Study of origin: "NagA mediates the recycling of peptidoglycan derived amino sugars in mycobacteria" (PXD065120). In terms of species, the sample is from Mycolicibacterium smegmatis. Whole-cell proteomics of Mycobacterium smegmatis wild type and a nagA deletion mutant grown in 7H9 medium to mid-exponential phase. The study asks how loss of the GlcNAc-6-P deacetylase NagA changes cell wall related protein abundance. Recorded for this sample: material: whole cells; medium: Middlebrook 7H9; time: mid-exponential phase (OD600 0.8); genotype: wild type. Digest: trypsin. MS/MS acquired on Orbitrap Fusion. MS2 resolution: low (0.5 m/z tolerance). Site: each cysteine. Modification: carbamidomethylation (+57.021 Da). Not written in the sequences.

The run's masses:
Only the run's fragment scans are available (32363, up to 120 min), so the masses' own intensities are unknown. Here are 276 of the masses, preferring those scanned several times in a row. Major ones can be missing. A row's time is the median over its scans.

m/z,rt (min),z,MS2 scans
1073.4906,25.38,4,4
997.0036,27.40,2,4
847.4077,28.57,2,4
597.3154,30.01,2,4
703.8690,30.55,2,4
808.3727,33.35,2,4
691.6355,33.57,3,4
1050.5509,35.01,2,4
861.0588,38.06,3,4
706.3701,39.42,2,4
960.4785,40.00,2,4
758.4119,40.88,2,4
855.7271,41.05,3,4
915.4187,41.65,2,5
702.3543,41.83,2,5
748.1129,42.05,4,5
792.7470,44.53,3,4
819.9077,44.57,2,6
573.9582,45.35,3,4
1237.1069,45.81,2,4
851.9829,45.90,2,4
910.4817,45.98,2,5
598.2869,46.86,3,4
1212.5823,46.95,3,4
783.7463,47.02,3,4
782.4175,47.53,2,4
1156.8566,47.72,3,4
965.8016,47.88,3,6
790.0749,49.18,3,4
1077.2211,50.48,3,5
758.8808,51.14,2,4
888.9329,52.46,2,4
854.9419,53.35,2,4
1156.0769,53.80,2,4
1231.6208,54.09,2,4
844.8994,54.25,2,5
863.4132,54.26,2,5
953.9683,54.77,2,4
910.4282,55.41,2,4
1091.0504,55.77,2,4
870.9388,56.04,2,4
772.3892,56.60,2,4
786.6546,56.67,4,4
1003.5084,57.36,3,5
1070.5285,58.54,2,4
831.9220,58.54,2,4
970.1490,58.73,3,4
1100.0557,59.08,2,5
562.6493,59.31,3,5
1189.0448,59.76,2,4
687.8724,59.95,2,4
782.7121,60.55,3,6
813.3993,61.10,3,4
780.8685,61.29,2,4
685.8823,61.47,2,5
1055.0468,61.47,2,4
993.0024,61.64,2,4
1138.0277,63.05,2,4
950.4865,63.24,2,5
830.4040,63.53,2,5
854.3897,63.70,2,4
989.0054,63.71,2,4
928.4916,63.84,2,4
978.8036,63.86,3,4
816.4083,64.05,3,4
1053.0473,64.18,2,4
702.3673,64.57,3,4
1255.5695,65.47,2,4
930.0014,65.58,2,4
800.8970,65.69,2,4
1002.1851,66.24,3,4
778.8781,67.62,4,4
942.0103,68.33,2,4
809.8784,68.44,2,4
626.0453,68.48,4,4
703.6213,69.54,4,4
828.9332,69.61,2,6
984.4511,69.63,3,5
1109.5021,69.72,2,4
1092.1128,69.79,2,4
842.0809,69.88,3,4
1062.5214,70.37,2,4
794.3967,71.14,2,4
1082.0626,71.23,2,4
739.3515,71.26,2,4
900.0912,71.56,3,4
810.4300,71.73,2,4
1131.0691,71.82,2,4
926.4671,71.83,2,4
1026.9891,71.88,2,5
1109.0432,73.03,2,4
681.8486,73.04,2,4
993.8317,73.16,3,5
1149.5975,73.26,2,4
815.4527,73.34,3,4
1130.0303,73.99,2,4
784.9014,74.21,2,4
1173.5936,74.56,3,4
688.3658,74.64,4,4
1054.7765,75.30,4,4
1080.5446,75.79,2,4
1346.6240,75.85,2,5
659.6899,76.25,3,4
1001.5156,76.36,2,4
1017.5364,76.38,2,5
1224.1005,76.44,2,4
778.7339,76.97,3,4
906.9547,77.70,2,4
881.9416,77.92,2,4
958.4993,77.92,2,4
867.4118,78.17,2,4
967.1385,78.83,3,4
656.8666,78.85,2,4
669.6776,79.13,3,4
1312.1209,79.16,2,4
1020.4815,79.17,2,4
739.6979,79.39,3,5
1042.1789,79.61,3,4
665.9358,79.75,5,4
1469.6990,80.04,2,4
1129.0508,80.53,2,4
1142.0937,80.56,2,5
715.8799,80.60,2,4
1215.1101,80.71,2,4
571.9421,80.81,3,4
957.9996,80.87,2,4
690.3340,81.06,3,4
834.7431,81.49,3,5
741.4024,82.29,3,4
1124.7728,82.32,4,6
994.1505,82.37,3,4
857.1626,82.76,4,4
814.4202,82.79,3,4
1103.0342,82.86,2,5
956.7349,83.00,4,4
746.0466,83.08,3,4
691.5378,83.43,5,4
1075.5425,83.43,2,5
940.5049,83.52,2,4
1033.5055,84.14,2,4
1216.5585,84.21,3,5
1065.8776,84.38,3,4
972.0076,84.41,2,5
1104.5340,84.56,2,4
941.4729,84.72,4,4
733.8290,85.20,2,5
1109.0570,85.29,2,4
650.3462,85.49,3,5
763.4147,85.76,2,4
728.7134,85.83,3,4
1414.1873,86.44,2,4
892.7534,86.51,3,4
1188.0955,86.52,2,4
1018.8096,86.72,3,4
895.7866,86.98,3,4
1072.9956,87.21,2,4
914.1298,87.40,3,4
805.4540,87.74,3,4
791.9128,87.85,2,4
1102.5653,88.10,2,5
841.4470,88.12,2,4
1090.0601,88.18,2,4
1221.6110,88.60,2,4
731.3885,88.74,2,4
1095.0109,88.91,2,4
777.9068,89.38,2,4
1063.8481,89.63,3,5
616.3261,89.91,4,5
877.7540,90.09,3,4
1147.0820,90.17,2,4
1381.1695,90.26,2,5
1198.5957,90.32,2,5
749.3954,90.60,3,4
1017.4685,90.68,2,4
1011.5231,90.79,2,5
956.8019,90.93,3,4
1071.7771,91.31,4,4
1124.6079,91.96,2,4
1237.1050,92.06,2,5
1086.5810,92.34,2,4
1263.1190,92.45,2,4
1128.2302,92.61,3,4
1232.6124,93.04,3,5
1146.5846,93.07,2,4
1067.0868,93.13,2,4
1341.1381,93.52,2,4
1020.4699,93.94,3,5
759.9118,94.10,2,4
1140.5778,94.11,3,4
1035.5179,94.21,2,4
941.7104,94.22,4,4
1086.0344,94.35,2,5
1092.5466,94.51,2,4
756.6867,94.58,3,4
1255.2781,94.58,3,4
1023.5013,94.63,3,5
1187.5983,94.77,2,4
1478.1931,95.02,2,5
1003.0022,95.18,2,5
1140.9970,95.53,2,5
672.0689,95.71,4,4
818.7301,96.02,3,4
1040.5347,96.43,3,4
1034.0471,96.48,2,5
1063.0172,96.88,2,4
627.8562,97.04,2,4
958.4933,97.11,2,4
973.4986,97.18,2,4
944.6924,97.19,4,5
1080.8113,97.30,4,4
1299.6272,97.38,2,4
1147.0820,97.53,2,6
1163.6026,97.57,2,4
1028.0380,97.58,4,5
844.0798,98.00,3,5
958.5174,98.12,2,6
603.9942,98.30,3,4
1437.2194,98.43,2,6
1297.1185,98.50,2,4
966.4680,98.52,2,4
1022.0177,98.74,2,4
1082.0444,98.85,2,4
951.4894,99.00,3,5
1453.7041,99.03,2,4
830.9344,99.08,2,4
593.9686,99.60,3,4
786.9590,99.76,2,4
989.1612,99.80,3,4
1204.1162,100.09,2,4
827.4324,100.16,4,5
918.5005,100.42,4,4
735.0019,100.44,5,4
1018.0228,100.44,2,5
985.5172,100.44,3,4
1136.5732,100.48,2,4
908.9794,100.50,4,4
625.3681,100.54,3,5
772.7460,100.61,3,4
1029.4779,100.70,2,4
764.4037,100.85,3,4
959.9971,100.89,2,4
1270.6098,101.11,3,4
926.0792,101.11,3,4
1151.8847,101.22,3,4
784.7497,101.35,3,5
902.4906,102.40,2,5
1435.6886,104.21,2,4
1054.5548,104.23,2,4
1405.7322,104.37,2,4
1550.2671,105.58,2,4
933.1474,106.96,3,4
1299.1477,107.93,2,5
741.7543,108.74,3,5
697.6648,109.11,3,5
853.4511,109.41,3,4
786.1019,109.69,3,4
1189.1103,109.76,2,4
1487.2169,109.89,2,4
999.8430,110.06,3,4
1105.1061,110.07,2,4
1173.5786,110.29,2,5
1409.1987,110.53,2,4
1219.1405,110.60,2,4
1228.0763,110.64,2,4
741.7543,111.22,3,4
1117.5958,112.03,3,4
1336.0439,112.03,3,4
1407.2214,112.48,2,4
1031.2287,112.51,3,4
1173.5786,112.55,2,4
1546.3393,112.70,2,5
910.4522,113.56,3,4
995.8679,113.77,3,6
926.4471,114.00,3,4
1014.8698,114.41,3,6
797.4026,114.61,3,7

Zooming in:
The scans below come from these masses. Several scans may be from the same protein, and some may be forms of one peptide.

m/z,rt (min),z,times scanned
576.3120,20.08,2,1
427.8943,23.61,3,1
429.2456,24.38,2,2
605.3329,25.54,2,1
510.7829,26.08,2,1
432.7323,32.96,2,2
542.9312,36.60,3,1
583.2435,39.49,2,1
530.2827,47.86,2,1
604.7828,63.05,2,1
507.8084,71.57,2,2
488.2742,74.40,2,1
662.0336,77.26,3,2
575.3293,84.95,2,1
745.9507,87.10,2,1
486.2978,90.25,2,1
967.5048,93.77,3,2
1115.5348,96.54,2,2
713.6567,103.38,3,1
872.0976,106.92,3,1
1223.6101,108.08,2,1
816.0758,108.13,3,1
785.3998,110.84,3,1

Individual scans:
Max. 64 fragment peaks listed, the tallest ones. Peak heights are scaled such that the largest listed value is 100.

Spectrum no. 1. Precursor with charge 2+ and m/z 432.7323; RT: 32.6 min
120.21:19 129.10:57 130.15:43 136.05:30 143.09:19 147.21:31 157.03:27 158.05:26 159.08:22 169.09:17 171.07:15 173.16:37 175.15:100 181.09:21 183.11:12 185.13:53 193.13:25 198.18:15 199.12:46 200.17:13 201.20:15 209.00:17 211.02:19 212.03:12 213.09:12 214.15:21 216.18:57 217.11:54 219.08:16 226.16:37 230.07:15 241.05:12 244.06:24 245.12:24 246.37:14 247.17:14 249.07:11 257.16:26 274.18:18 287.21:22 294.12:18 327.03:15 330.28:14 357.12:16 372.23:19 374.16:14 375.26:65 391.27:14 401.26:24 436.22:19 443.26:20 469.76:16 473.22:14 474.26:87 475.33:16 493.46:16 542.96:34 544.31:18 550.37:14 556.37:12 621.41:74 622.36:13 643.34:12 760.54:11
Marked peaks:
y1 175.15
y2 274.18
y3 375.26
y4 474.26
y5 621.41
b2 244.06
b3 391.27
y2-NH3 257.16
b2-H2O 226.16
b3-NH3 374.16
b4-NH3 473.22
a2 216.18
immonium F 120.21
y4 iso1 475.33
y5 iso1 622.36
Likeliest peptide: NEFVTVR
Reliability: high

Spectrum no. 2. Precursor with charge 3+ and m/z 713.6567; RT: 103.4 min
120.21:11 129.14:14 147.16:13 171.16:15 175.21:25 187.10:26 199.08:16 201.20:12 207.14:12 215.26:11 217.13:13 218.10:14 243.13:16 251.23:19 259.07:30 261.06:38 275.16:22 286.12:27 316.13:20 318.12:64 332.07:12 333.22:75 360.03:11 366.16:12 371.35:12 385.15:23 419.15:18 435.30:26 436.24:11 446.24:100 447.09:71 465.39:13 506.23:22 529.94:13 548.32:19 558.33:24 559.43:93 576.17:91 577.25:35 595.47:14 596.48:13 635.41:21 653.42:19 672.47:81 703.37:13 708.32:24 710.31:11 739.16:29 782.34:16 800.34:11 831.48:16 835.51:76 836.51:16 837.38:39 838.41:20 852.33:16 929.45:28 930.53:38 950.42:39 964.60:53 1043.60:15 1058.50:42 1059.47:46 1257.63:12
Marked peaks:
y1 147.16
y3 275.16
y4 435.30
y5 506.23
y6 577.25
y7 708.32
y8 837.38
y8^2 419.15
y9 950.42
b2 251.23
b3 366.16
b6 653.42
b7 800.34
b8 929.45
b8^2 465.39
b9 1058.50
b9^2 529.94
b10^2 595.47
y1-H2O 129.14
b5-H2O 548.32
b6-H2O 635.41
y2 or y4^2 218.10
b13^2 or b7-H2O 782.34
immonium F 120.21
y8 iso1 838.41
Likeliest peptide: HLDTVSFEEMLEMAACGAK
Reliability: high

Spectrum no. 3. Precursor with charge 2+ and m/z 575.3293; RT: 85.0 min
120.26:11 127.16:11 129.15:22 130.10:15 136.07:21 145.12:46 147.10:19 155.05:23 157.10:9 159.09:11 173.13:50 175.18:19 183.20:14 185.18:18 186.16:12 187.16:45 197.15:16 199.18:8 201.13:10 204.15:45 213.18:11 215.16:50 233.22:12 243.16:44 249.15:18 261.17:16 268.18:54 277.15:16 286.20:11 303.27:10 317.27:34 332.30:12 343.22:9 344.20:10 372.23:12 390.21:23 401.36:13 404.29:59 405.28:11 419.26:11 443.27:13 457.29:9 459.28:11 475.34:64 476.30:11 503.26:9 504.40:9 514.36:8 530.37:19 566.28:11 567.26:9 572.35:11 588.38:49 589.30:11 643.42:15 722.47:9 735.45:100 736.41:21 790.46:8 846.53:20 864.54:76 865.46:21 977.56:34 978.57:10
Marked peaks:
y1 147.10
y2 204.15
y3 317.27
y4 404.29
y5 475.34
y6 588.38
y7 735.45
y8 864.54
y9 977.56
b2 173.13
b3 286.20
y1-H2O 129.15
y2-NH3 187.16
y5-H2O 457.29
y8-H2O 846.53
b2-H2O 155.05
b3-H2O 268.18
a2 145.12
precursor-H2O^2 566.28
y4 iso1 405.28
y5 iso1 476.30
y6 iso1 589.30
y7 iso1 736.41
y8 iso1 865.46
y9 iso1 978.57
Likeliest peptide: ATLEFLASLGK
Reliability: high

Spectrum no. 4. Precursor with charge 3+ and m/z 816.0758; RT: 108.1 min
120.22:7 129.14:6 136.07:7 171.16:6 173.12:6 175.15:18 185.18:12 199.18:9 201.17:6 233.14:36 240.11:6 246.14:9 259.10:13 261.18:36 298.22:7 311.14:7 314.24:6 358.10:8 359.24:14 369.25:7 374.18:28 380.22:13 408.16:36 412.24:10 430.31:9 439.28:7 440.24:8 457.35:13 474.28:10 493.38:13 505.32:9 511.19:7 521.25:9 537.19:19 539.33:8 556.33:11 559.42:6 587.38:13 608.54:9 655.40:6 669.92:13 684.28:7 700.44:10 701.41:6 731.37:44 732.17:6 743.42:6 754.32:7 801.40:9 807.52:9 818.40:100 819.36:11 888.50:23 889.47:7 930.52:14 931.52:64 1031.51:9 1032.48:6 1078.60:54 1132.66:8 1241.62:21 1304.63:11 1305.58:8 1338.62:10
Marked peaks:
y1 175.15
y2 246.14
y3 359.24
y4 474.28
y5 587.38
y6 700.44
y7^2 408.16
y8 930.52
y9 1031.51
y10 1132.66
y12 1304.63
b2 129.14
b4 358.10
b6 556.33
b7 655.40
b5-H2O 439.28
b5-NH3 440.24
b6-NH3 539.33
b17-H2O^2 807.52
b5 or y4-NH3 457.35
y6 iso1 701.41
y9 iso1 1032.48
y12 iso1 1305.58
Likeliest peptide: AGNDVVVVVSAMGDTTDDLLDLAR
Reliability: high

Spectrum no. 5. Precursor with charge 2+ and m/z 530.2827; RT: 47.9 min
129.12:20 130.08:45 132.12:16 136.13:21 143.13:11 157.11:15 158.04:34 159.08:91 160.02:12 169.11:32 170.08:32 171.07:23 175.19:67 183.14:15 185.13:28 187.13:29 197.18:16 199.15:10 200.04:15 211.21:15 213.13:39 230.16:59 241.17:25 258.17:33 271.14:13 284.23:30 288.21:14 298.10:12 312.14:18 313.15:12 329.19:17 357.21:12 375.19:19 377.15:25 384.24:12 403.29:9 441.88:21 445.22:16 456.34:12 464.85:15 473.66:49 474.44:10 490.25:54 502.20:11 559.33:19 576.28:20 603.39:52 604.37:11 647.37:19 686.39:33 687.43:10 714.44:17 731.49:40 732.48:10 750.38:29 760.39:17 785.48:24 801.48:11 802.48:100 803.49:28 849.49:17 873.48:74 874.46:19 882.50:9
Marked peaks:
y1 175.19
y3 377.15
y4 490.25
y5 603.39
y6 731.49
y7 802.48
y8 873.48
b2 258.17
b3 329.19
y1-H2O 157.11
y6-NH3 714.44
y7-NH3 785.48
a2 230.16
y5 iso1 604.37
y6 iso1 732.48
y7 iso1 803.49
y8 iso1 874.46
Likeliest peptide: WAAQIISDR
Reliability: high

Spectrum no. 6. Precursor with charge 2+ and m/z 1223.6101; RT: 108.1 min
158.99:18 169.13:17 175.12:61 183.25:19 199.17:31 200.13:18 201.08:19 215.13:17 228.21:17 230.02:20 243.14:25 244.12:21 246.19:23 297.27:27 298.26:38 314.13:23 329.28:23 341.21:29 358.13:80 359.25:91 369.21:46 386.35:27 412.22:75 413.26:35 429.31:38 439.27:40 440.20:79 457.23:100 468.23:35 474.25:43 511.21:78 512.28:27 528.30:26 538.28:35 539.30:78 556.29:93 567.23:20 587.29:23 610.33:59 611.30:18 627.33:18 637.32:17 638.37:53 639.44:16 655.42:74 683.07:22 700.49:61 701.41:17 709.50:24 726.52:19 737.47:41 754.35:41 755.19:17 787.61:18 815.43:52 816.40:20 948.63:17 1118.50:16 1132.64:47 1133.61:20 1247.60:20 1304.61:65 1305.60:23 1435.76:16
Same neutral mass as scan 4, in a different charge state and at about the same time. The peaks in common include scan 4's y1, y2, y3, y4, y5, y6, y10 and y12.
Marked peaks:
y1 175.12
y2 246.19
y3 359.25
y4 474.25
y5 587.29
y6 700.49
y7 815.43
y10 1132.64
y11 1247.60
y12 1304.61
y13 1435.76
b3 243.14
b4 358.13
b5 457.23
b6 556.29
b7 655.42
b8 754.35
y2-H2O 228.21
y13-H2O^2 709.50
b5-H2O 439.27
b5-NH3 440.20
b6-H2O 538.28
b6-NH3 539.30
b7-H2O 637.32
b7-NH3 638.37
b8-NH3 737.47
a3 215.13
a6 528.30
a7 627.33
y3-H2O or b4-NH3 341.21
b7-NH3 iso1 639.44
y6 iso1 701.41
b8 iso1 755.19
y7 iso1 816.40
y10 iso1 1133.61
y12 iso1 1305.60
Likeliest peptide: AGNDVVVVVSAMGDTTDDLLDLAR
Reliability: high

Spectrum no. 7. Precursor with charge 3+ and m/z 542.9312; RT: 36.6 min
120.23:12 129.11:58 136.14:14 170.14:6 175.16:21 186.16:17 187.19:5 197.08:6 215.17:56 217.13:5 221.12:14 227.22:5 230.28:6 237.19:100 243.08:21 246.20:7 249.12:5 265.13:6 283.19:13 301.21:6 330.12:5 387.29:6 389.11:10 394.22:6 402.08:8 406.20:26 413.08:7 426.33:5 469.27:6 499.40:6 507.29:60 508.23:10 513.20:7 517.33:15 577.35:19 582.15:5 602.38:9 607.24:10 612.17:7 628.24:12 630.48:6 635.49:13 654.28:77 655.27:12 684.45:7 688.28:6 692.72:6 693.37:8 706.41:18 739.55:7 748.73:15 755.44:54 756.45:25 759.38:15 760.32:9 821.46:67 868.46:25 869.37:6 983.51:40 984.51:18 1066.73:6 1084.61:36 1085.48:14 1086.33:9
Marked peaks:
y1 175.16
y2 246.20
y3 406.20
y4 507.29
y5 654.28
y6 755.44
y7 868.46
y8 983.51
y9 1084.61
y10^2 607.24
y11^2 635.49
b2 243.08
b7 759.38
y3-NH3 389.11
b11-H2O^2 602.38
a2 215.17
a3 330.12
immonium F 120.23
y4 iso1 508.23
y5 iso1 655.27
y6 iso1 756.45
b7 iso1 760.32
y7 iso1 869.37
y8 iso1 984.51
y9 iso1 1085.48
Likeliest peptide: IEDGKTDITFTCAR
Reliability: high

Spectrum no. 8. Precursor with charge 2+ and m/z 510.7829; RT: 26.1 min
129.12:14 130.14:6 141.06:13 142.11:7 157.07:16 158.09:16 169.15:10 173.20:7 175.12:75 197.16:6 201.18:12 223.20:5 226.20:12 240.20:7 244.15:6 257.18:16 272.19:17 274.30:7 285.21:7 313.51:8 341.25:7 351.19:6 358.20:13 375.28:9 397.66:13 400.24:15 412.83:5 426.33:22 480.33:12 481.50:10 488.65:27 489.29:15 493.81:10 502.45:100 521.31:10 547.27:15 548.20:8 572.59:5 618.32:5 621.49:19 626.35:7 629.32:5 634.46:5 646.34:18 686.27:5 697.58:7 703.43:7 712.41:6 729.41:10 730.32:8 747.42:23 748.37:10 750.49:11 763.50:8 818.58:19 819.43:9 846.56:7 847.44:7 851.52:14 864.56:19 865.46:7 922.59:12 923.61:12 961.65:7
Against scan 1, the neutral mass is about 156.10 Da heavier. Shared peaks include scan 1's y1, y2, y3 and y5. Moved by the same mass: scan 1's b2 to 400.24 (b3 here), b3 to 547.27 (b4 here).
Marked peaks:
y1 175.12
y2 274.30
y3 375.28
y5 621.49
y6 750.49
y7 864.56
b3 400.24
b4 547.27
b5 646.34
b6 747.42
y1-H2O 157.07
y2-NH3 257.18
y3-NH3 358.20
b5-NH3 629.32
b6-H2O 729.41
a1 129.12
b6 iso1 748.37
y7 iso1 865.46
Likeliest peptide: RNEFVTVR
Reliability: high

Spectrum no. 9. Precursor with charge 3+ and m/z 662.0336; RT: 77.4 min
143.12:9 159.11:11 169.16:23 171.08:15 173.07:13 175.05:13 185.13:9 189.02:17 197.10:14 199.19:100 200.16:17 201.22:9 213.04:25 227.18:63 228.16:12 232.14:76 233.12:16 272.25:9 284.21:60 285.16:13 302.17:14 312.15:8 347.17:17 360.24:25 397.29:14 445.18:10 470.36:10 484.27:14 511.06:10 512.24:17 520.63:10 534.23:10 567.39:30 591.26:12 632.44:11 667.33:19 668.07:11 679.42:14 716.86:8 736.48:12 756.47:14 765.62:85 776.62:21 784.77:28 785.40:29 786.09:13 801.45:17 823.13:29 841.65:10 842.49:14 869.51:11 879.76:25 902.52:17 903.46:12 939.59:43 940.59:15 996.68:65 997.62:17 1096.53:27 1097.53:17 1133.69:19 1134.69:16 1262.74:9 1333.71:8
Marked peaks:
y1 175.05
y2 232.14
y3 347.17
y6 632.44
y8 842.49
y9 939.59
y9^2 470.36
y10 996.68
y11 1133.69
y11^2 567.39
y12 1262.74
y13 1333.71
y13^2 667.33
y14^2 716.86
y15^2 765.62
y16^2 823.13
y17^2 879.76
b2 227.18
y15-H2O^2 756.47
a2 199.19
y9 iso1 940.59
y10 iso1 997.62
y11 iso1 1134.69
Likeliest peptide: ILIDPVAEHGPPLTALDGR
Reliability: high

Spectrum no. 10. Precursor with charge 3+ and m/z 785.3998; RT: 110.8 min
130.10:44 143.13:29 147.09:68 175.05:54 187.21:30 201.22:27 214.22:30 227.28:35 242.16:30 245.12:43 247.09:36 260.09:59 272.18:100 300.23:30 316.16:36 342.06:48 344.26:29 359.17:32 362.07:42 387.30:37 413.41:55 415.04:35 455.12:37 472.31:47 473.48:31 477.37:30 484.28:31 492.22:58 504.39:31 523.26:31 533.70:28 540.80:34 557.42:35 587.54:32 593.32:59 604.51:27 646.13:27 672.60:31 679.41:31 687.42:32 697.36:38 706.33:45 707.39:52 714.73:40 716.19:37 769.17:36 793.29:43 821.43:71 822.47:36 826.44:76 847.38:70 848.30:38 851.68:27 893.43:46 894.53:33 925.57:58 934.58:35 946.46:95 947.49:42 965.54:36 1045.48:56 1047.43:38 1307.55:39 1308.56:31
Marked peaks:
y1 175.05
y4 492.22
y5 593.32
y6 706.33
y7 821.43
y8 934.58
y9 1047.43
y15^2 893.43
b7 847.38
b8 946.46
b9 1045.48
b9^2 523.26
b11 1307.55
b11-NH3^2 or y11-H2O^2 646.13
y7 iso1 822.47
b7 iso1 848.30
b8 iso1 947.49
b11 iso1 1308.56
Likeliest peptide: RGEEPFMVVFDLLDLTPYGR
Reliability: high

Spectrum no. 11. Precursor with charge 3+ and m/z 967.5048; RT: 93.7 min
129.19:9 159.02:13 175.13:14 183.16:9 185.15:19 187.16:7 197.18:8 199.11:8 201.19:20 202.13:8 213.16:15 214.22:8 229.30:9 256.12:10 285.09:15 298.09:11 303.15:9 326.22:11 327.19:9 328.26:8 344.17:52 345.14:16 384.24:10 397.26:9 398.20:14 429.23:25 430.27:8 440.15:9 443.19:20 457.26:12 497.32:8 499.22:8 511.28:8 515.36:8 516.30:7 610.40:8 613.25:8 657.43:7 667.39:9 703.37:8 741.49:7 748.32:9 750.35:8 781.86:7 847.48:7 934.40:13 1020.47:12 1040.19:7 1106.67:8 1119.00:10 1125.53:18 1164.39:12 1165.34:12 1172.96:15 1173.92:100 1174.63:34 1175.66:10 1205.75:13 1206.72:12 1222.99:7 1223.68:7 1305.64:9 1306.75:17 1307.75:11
Marked peaks:
y1 175.13
y8 748.32
y9 847.48
y10 934.40
y23^2 1172.96
y24^2 1222.99
b3 344.17
b4 457.26
b7 750.35
b3-H2O 326.22
a2 201.19
a4 429.23
b2 or b4^2 229.30
Likeliest peptide: LDDIVPPTTLFHTNTSTLSVTGIASGSR
Reliability: fairly high

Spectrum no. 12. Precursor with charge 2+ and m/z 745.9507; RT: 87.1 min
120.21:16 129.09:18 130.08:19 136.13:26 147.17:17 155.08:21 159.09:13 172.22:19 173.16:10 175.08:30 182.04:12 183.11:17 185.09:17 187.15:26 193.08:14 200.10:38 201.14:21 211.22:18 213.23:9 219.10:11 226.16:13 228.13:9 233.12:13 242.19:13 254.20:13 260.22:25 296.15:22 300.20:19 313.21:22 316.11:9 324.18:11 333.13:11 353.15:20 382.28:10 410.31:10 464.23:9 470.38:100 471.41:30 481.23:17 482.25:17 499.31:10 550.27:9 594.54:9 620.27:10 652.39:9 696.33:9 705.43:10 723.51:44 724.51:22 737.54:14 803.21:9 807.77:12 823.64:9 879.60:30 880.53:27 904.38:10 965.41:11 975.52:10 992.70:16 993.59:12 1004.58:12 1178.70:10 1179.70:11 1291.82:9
Marked peaks:
y1 147.17
y2 260.22
y4 470.38
y7 723.51
y9 879.60
y10 992.70
y12 1178.70
y13 1291.82
b2 200.10
b3 313.21
b5 499.31
y1-H2O 129.09
y1-NH3 130.08
y2-H2O 242.19
b2-H2O 182.04
b2-NH3 183.11
b3-NH3 296.15
b4-NH3 353.15
b5-H2O 481.23
b7-NH3 652.39
b11-NH3 1004.58
a2 172.22
y4 iso1 471.41
y7 iso1 724.51
y10 iso1 993.59
Likeliest peptide: QALGELGVGPVPILK
Reliability: high

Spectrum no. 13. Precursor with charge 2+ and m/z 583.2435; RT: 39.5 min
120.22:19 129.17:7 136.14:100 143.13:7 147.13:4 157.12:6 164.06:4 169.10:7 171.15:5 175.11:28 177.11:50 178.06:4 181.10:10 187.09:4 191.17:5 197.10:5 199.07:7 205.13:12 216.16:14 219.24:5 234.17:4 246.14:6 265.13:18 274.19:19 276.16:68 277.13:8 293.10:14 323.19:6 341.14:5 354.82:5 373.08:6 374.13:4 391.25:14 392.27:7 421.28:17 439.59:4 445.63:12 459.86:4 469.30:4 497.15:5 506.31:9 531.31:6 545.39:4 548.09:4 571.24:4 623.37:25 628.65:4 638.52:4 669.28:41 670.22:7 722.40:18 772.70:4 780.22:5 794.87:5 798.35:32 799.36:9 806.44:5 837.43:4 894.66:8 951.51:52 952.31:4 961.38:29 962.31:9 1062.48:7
Marked peaks:
y1 175.11
y2 276.16
y3 391.25
y4 506.31
y5 669.28
y6 798.35
y7 961.38
b2 205.13
b4 497.15
y1-H2O 157.12
b2-H2O 187.09
a2 177.11
a4 469.30
immonium F 120.22
immonium Y 136.14
y5 iso1 670.22
y6 iso1 799.36
y7 iso1 962.31
Likeliest peptide: GFYEYDDTR
Reliability: high

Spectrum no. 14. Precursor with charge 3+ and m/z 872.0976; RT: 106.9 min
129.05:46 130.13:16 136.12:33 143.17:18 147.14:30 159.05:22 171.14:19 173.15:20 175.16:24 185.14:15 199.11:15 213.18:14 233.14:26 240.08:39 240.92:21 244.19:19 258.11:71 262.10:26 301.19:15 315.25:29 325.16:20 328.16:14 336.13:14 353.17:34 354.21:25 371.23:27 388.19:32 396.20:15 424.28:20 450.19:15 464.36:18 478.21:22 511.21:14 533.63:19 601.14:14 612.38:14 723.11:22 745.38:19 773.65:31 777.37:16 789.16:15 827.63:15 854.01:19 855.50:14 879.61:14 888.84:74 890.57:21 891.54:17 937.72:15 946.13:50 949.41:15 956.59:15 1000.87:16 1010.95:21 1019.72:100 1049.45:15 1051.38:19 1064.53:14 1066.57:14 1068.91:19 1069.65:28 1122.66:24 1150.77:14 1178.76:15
Marked peaks:
y1 175.16
y3 388.19
y13^2 723.11
y14^2 773.65
y16^2 888.84
y17^2 946.13
y18^2 1019.72
y20^2 1150.77
b2 143.17
b4 315.25
b5 478.21
y3-NH3 371.23
y6-H2O 745.38
b10-H2O 1051.38
immonium Y 136.12
Likeliest peptide: AAGDYVFDTETGPVSLLDLFDGRR
Reliability: fairly high

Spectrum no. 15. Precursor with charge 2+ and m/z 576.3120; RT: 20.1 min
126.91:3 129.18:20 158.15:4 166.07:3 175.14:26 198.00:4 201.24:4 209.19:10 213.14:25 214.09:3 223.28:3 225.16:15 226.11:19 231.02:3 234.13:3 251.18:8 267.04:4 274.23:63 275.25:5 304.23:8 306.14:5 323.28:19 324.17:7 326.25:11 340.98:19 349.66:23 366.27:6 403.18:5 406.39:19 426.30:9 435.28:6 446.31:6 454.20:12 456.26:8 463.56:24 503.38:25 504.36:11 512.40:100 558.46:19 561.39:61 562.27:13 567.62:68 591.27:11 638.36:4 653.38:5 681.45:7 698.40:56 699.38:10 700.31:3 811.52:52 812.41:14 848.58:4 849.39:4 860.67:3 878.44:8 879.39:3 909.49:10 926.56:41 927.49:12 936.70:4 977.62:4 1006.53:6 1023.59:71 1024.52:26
Marked peaks:
y1 175.14
y2 274.23
y3 403.18
y4 504.36
y5 561.39
y6 698.40
y6^2 349.66
y7 811.52
y7^2 406.39
y8 926.56
y9 1023.59
y9^2 512.40
b2 226.11
b4 454.20
b5 591.27
b8 878.44
b9 977.62
y1-NH3 158.15
y6-NH3 681.45
y8-NH3 909.49
y9-NH3 1006.53
y9-H2O^2 503.38
b2-NH3 209.19
b3-H2O 323.28
a4 426.30
precursor-H2O^2 567.62
y5 iso1 562.27
y6 iso1 699.38
y7 iso1 812.41
b8 iso1 879.39
y8 iso1 927.49
y9 iso1 1024.52
Likeliest peptide: KPDLHGTEVR
Reliability: high

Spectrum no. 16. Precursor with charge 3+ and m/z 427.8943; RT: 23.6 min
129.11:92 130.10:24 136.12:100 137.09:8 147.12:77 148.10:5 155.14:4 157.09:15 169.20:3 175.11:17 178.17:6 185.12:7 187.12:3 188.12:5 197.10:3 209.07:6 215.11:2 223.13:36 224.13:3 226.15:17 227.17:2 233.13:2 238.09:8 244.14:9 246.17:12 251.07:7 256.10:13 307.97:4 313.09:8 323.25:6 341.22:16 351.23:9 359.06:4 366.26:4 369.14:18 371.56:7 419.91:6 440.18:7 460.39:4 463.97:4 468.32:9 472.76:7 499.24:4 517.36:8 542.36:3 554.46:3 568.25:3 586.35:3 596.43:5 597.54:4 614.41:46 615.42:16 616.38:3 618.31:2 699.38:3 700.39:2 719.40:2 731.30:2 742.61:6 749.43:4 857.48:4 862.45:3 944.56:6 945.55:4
Marked peaks:
y1 147.12
y2 246.17
y4 460.39
y5 517.36
y6 614.41
y7 742.61
y8 857.48
y9 944.56
y9^2 472.76
y10^2 554.46
b2 175.11
y1-H2O 129.11
y3-H2O 341.22
y6-H2O 596.43
b2-H2O 157.09
immonium Y 136.12
y6 iso1 615.42
y9 iso1 945.55
Likeliest peptide: SSYSDKPGTIVK
Reliability: high

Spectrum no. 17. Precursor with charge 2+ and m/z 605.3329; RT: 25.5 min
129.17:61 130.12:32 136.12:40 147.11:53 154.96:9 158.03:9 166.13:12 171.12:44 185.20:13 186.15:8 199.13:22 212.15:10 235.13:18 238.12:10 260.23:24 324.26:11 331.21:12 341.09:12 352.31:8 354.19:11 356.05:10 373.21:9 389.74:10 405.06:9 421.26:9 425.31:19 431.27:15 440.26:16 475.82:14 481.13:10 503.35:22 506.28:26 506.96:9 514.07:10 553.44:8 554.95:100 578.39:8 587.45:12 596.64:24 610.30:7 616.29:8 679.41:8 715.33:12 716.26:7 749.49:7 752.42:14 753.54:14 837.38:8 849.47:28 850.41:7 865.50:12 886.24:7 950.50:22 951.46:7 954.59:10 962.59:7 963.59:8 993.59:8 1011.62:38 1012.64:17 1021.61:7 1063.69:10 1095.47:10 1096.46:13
Marked peaks:
y1 147.11
y2 260.23
y3 331.21
y5 503.35
y6 616.29
y7 753.54
y10 954.59
y11 1011.62
y11^2 506.28
y12^2 554.95
b2 199.13
b8^2 354.19
b11 950.50
b12 1063.69
y1-H2O 129.17
y11-H2O 993.59
b3-H2O 238.12
a2 171.12
a8 679.41
precursor-H2O^2 596.64
b11 iso1 951.46
y11 iso1 1012.64
Likeliest peptide: TPGGGSHLTAAIK
Reliability: high

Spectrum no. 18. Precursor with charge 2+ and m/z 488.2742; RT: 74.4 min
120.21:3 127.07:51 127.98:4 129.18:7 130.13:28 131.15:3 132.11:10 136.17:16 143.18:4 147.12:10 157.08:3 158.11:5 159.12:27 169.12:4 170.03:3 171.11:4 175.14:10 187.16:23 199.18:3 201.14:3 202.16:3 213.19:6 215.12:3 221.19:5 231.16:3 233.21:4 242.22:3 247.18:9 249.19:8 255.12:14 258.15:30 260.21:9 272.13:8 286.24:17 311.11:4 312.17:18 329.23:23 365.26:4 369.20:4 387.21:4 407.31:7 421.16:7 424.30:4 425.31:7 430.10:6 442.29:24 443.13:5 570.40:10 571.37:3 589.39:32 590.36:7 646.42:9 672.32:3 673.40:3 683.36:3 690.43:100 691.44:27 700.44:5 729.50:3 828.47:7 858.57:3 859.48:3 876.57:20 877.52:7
Marked peaks:
y1 175.14
y2 272.13
y3 329.23
y4 442.29
y5 589.39
y6 690.43
y7 876.57
b2 286.24
b3 387.21
y1-NH3 158.11
y2-NH3 255.12
y3-NH3 312.17
y4-H2O 424.30
y4-NH3 425.31
y6-H2O 672.32
y7-H2O 858.57
b3-H2O 369.20
a2 258.15
immonium F 120.21
immonium W 159.12
y4 iso1 443.13
y5 iso1 590.36
y6 iso1 691.44
y7 iso1 877.52
Likeliest peptide: VWTFLGPR
Reliability: high

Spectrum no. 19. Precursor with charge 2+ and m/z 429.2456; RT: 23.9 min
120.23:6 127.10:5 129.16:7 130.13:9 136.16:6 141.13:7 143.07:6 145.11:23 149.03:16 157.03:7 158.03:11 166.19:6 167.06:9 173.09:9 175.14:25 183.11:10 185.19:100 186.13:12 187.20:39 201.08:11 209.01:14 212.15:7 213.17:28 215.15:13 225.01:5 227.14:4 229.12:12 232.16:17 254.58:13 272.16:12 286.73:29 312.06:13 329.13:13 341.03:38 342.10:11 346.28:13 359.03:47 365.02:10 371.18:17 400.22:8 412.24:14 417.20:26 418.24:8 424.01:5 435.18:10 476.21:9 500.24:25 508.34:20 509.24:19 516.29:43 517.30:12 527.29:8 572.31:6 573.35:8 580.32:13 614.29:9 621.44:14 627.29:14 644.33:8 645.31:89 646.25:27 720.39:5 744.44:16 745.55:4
Marked peaks:
y1 175.14
y2 232.16
y3 346.28
y4 417.20
y5 516.29
y6 645.31
y7 744.44
b2 213.17
y1-H2O 157.03
y2-NH3 215.15
y3-NH3 329.13
y4-NH3 400.22
y6-H2O 627.29
a2 185.19
y4 iso1 418.24
y5 iso1 517.30
y6 iso1 646.25
y7 iso1 745.55
Likeliest peptide: LVEVANGR
Reliability: high

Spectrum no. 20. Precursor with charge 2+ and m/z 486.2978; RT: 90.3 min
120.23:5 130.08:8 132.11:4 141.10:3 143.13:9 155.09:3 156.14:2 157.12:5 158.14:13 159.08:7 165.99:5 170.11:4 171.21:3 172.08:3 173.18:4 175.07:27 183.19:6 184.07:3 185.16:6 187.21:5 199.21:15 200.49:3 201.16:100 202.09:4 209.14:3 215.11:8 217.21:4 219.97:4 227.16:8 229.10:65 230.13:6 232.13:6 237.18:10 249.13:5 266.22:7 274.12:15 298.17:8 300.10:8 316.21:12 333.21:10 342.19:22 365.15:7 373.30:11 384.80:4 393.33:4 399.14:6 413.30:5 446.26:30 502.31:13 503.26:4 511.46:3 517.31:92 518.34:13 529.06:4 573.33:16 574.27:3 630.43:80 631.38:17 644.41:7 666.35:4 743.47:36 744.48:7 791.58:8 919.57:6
Marked peaks:
y1 175.07
y2 232.13
y3 333.21
y4 446.26
y5 517.31
y6 630.43
y7 743.47
b2 229.10
b3 342.19
y1-H2O 157.12
y1-NH3 158.14
a2 201.16
y5 iso1 518.34
y6 iso1 631.38
y7 iso1 744.48
Likeliest peptide: DLLLAITGR
Reliability: high

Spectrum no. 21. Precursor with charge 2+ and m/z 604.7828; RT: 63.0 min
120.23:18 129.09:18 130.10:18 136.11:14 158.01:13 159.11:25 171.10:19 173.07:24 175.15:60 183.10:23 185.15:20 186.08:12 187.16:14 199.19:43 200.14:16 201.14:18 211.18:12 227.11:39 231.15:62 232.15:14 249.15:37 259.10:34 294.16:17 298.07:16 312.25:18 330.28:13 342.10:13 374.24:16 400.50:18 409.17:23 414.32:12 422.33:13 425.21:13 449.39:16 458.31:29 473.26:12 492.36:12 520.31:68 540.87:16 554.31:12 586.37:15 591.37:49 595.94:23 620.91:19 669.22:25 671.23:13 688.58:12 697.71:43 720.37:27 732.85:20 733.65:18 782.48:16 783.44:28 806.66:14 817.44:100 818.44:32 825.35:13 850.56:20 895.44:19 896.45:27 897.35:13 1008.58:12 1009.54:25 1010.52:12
Marked peaks:
y1 175.15
y4 520.31
y5 591.37
y6 720.37
y7 817.44
b2-H2O 259.10
b3-H2O 374.24
b6-H2O 671.23
a2 249.15
precursor-H2O^2 595.94
immonium F 120.23
y7 iso1 818.44
Likeliest peptide: EFDPEAPFTR
Reliability: high

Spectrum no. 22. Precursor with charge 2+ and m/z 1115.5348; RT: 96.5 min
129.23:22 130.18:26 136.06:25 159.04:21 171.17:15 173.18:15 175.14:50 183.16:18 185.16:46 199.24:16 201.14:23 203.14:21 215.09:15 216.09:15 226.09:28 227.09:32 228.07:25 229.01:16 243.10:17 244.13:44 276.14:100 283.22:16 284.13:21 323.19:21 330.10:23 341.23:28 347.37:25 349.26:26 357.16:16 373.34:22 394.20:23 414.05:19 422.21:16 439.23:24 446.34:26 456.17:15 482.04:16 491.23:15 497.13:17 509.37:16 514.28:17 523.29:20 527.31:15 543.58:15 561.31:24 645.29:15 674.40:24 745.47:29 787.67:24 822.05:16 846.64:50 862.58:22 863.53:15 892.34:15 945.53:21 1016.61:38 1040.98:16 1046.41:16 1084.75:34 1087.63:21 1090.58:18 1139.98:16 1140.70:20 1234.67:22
Marked peaks:
y1 175.14
y2 276.14
y5 561.31
y6 674.40
y7 745.47
y8 846.64
y9 945.53
y10 1016.61
y11 1087.63
y12 1234.67
b2 244.13
b5 527.31
b2-H2O 226.09
b2-NH3 227.09
Likeliest peptide: NEEGPEPQDFAAVTALAVDTR
Reliability: high

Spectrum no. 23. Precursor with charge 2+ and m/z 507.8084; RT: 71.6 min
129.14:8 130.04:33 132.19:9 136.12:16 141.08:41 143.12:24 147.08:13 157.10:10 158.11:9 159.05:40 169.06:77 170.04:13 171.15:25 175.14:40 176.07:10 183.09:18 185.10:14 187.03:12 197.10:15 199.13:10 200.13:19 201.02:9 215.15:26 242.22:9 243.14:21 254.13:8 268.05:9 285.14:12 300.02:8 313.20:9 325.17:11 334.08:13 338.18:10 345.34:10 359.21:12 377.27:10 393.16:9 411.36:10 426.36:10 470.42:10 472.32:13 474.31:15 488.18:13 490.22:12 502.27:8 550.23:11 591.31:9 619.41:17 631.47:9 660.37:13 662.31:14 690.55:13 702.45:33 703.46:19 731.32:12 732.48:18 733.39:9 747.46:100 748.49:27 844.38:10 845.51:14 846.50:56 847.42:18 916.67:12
Marked peaks:
y1 175.14
y3 393.16
y5 619.41
y6 690.55
y7 747.46
y8 846.50
y9^2 472.32
b2 169.06
b3 268.05
b4 325.17
y1-H2O 157.10
a2 141.08
y7 iso1 748.49
y8 iso1 847.42
Likeliest peptide: APVGALLAFR
Reliability: high

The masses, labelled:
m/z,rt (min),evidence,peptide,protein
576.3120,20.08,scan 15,KPDLHGTEVR,topoN
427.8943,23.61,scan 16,SSYSDKPGTIVK,ask
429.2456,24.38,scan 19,LVEVANGR,3-hydroxybutyryl-CoA dehydrogenase (A0QZR0)
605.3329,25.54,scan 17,TPGGGSHLTAAIK,topoN
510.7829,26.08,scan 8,RNEFVTVR,4-phosphopantetheinyl transferase (I7FJX6)
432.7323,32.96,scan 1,NEFVTVR,4-phosphopantetheinyl transferase (I7FJX6)
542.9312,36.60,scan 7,IEDGKTDITFTCAR,ask
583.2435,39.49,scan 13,GFYEYDDTR,3-hydroxybutyryl-CoA dehydrogenase (A0QZR0)
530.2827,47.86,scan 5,WAAQIISDR,Mycothiol-dependent maleylpyruvate isomerase metal-binding domain-containing protein (I7F6C2)
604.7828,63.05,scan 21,EFDPEAPFTR,topoN
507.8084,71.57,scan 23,APVGALLAFR,CalU12 protein (A0R229)
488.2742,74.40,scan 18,VWTFLGPR,Mycothiol-dependent maleylpyruvate isomerase metal-binding domain-containing protein (I7F6C2)
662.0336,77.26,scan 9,ILIDPVAEHGPPLTALDGR,4-phosphopantetheinyl transferase (I7FJX6)
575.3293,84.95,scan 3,ATLEFLASLGK,3-hydroxybutyryl-CoA dehydrogenase (A0QZR0)
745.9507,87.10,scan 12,QALGELGVGPVPILK,4-phosphopantetheinyl transferase (I7FJX6)
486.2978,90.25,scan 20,DLLLAITGR,Mycothiol-dependent maleylpyruvate isomerase metal-binding domain-containing protein (I7F6C2)
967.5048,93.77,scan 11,LDDIVPPTTLFHTNTSTLSVTGIASGSR,3-hydroxybutyryl-CoA dehydrogenase (A0QZR0)
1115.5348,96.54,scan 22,NEEGPEPQDFAAVTALAVDTR,topoN
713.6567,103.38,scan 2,HLDTVSFEEMLEMAACGAK,ask
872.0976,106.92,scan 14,AAGDYVFDTETGPVSLLDLFDGRR,CalU12 protein (A0R229)
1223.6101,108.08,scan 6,AGNDVVVVVSAMGDTTDDLLDLAR,ask
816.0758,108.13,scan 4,AGNDVVVVVSAMGDTTDDLLDLAR,ask
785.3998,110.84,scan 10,RGEEPFMVVFDLLDLTPYGR,CalU12 protein (A0R229)

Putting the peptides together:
- Scans 1, 8, 9 and 12: 4 peptides of 4-phosphopantetheinyl transferase (MSMEI_2585, I7FJX6). These scans cover residues 44-51, 56-70 and 189-207 of its 221 residues.
- Scans 2, 4, 6, 7 and 16: 4 peptides of Aspartokinase (ask, I7GFK4). These scans cover residues 32-55, 192-210, 231-242 and 303-316 of its 421 residues.
- Scans 3, 11, 13 and 19: 4 peptides of 3-hydroxybutyryl-CoA dehydrogenase (MSMEG_4116, A0QZR0). These scans cover residues 110-137, 156-163, 172-182 and 284-292 of its 296 residues.
- Scans 5, 18 and 20: 3 peptides of Mycothiol-dependent maleylpyruvate isomerase metal-binding domain-containing protein (MSMEI_0665, I7F6C2). These scans cover residues 48-56, 102-109 and 216-224 of its 250 residues.
- Scans 10, 14 and 23: 3 peptides of CalU12 protein (MSMEG_4966, A0R229). These scans cover residues 51-74, 120-129 and 181-200 of its 226 residues.
- Scans 15, 17, 21 and 22: 4 peptides of Topoisomerase subunit TopoN (topoN, A0QPN2). These scans cover residues 176-185, 198-207, 327-339 and 360-380 of its 698 residues.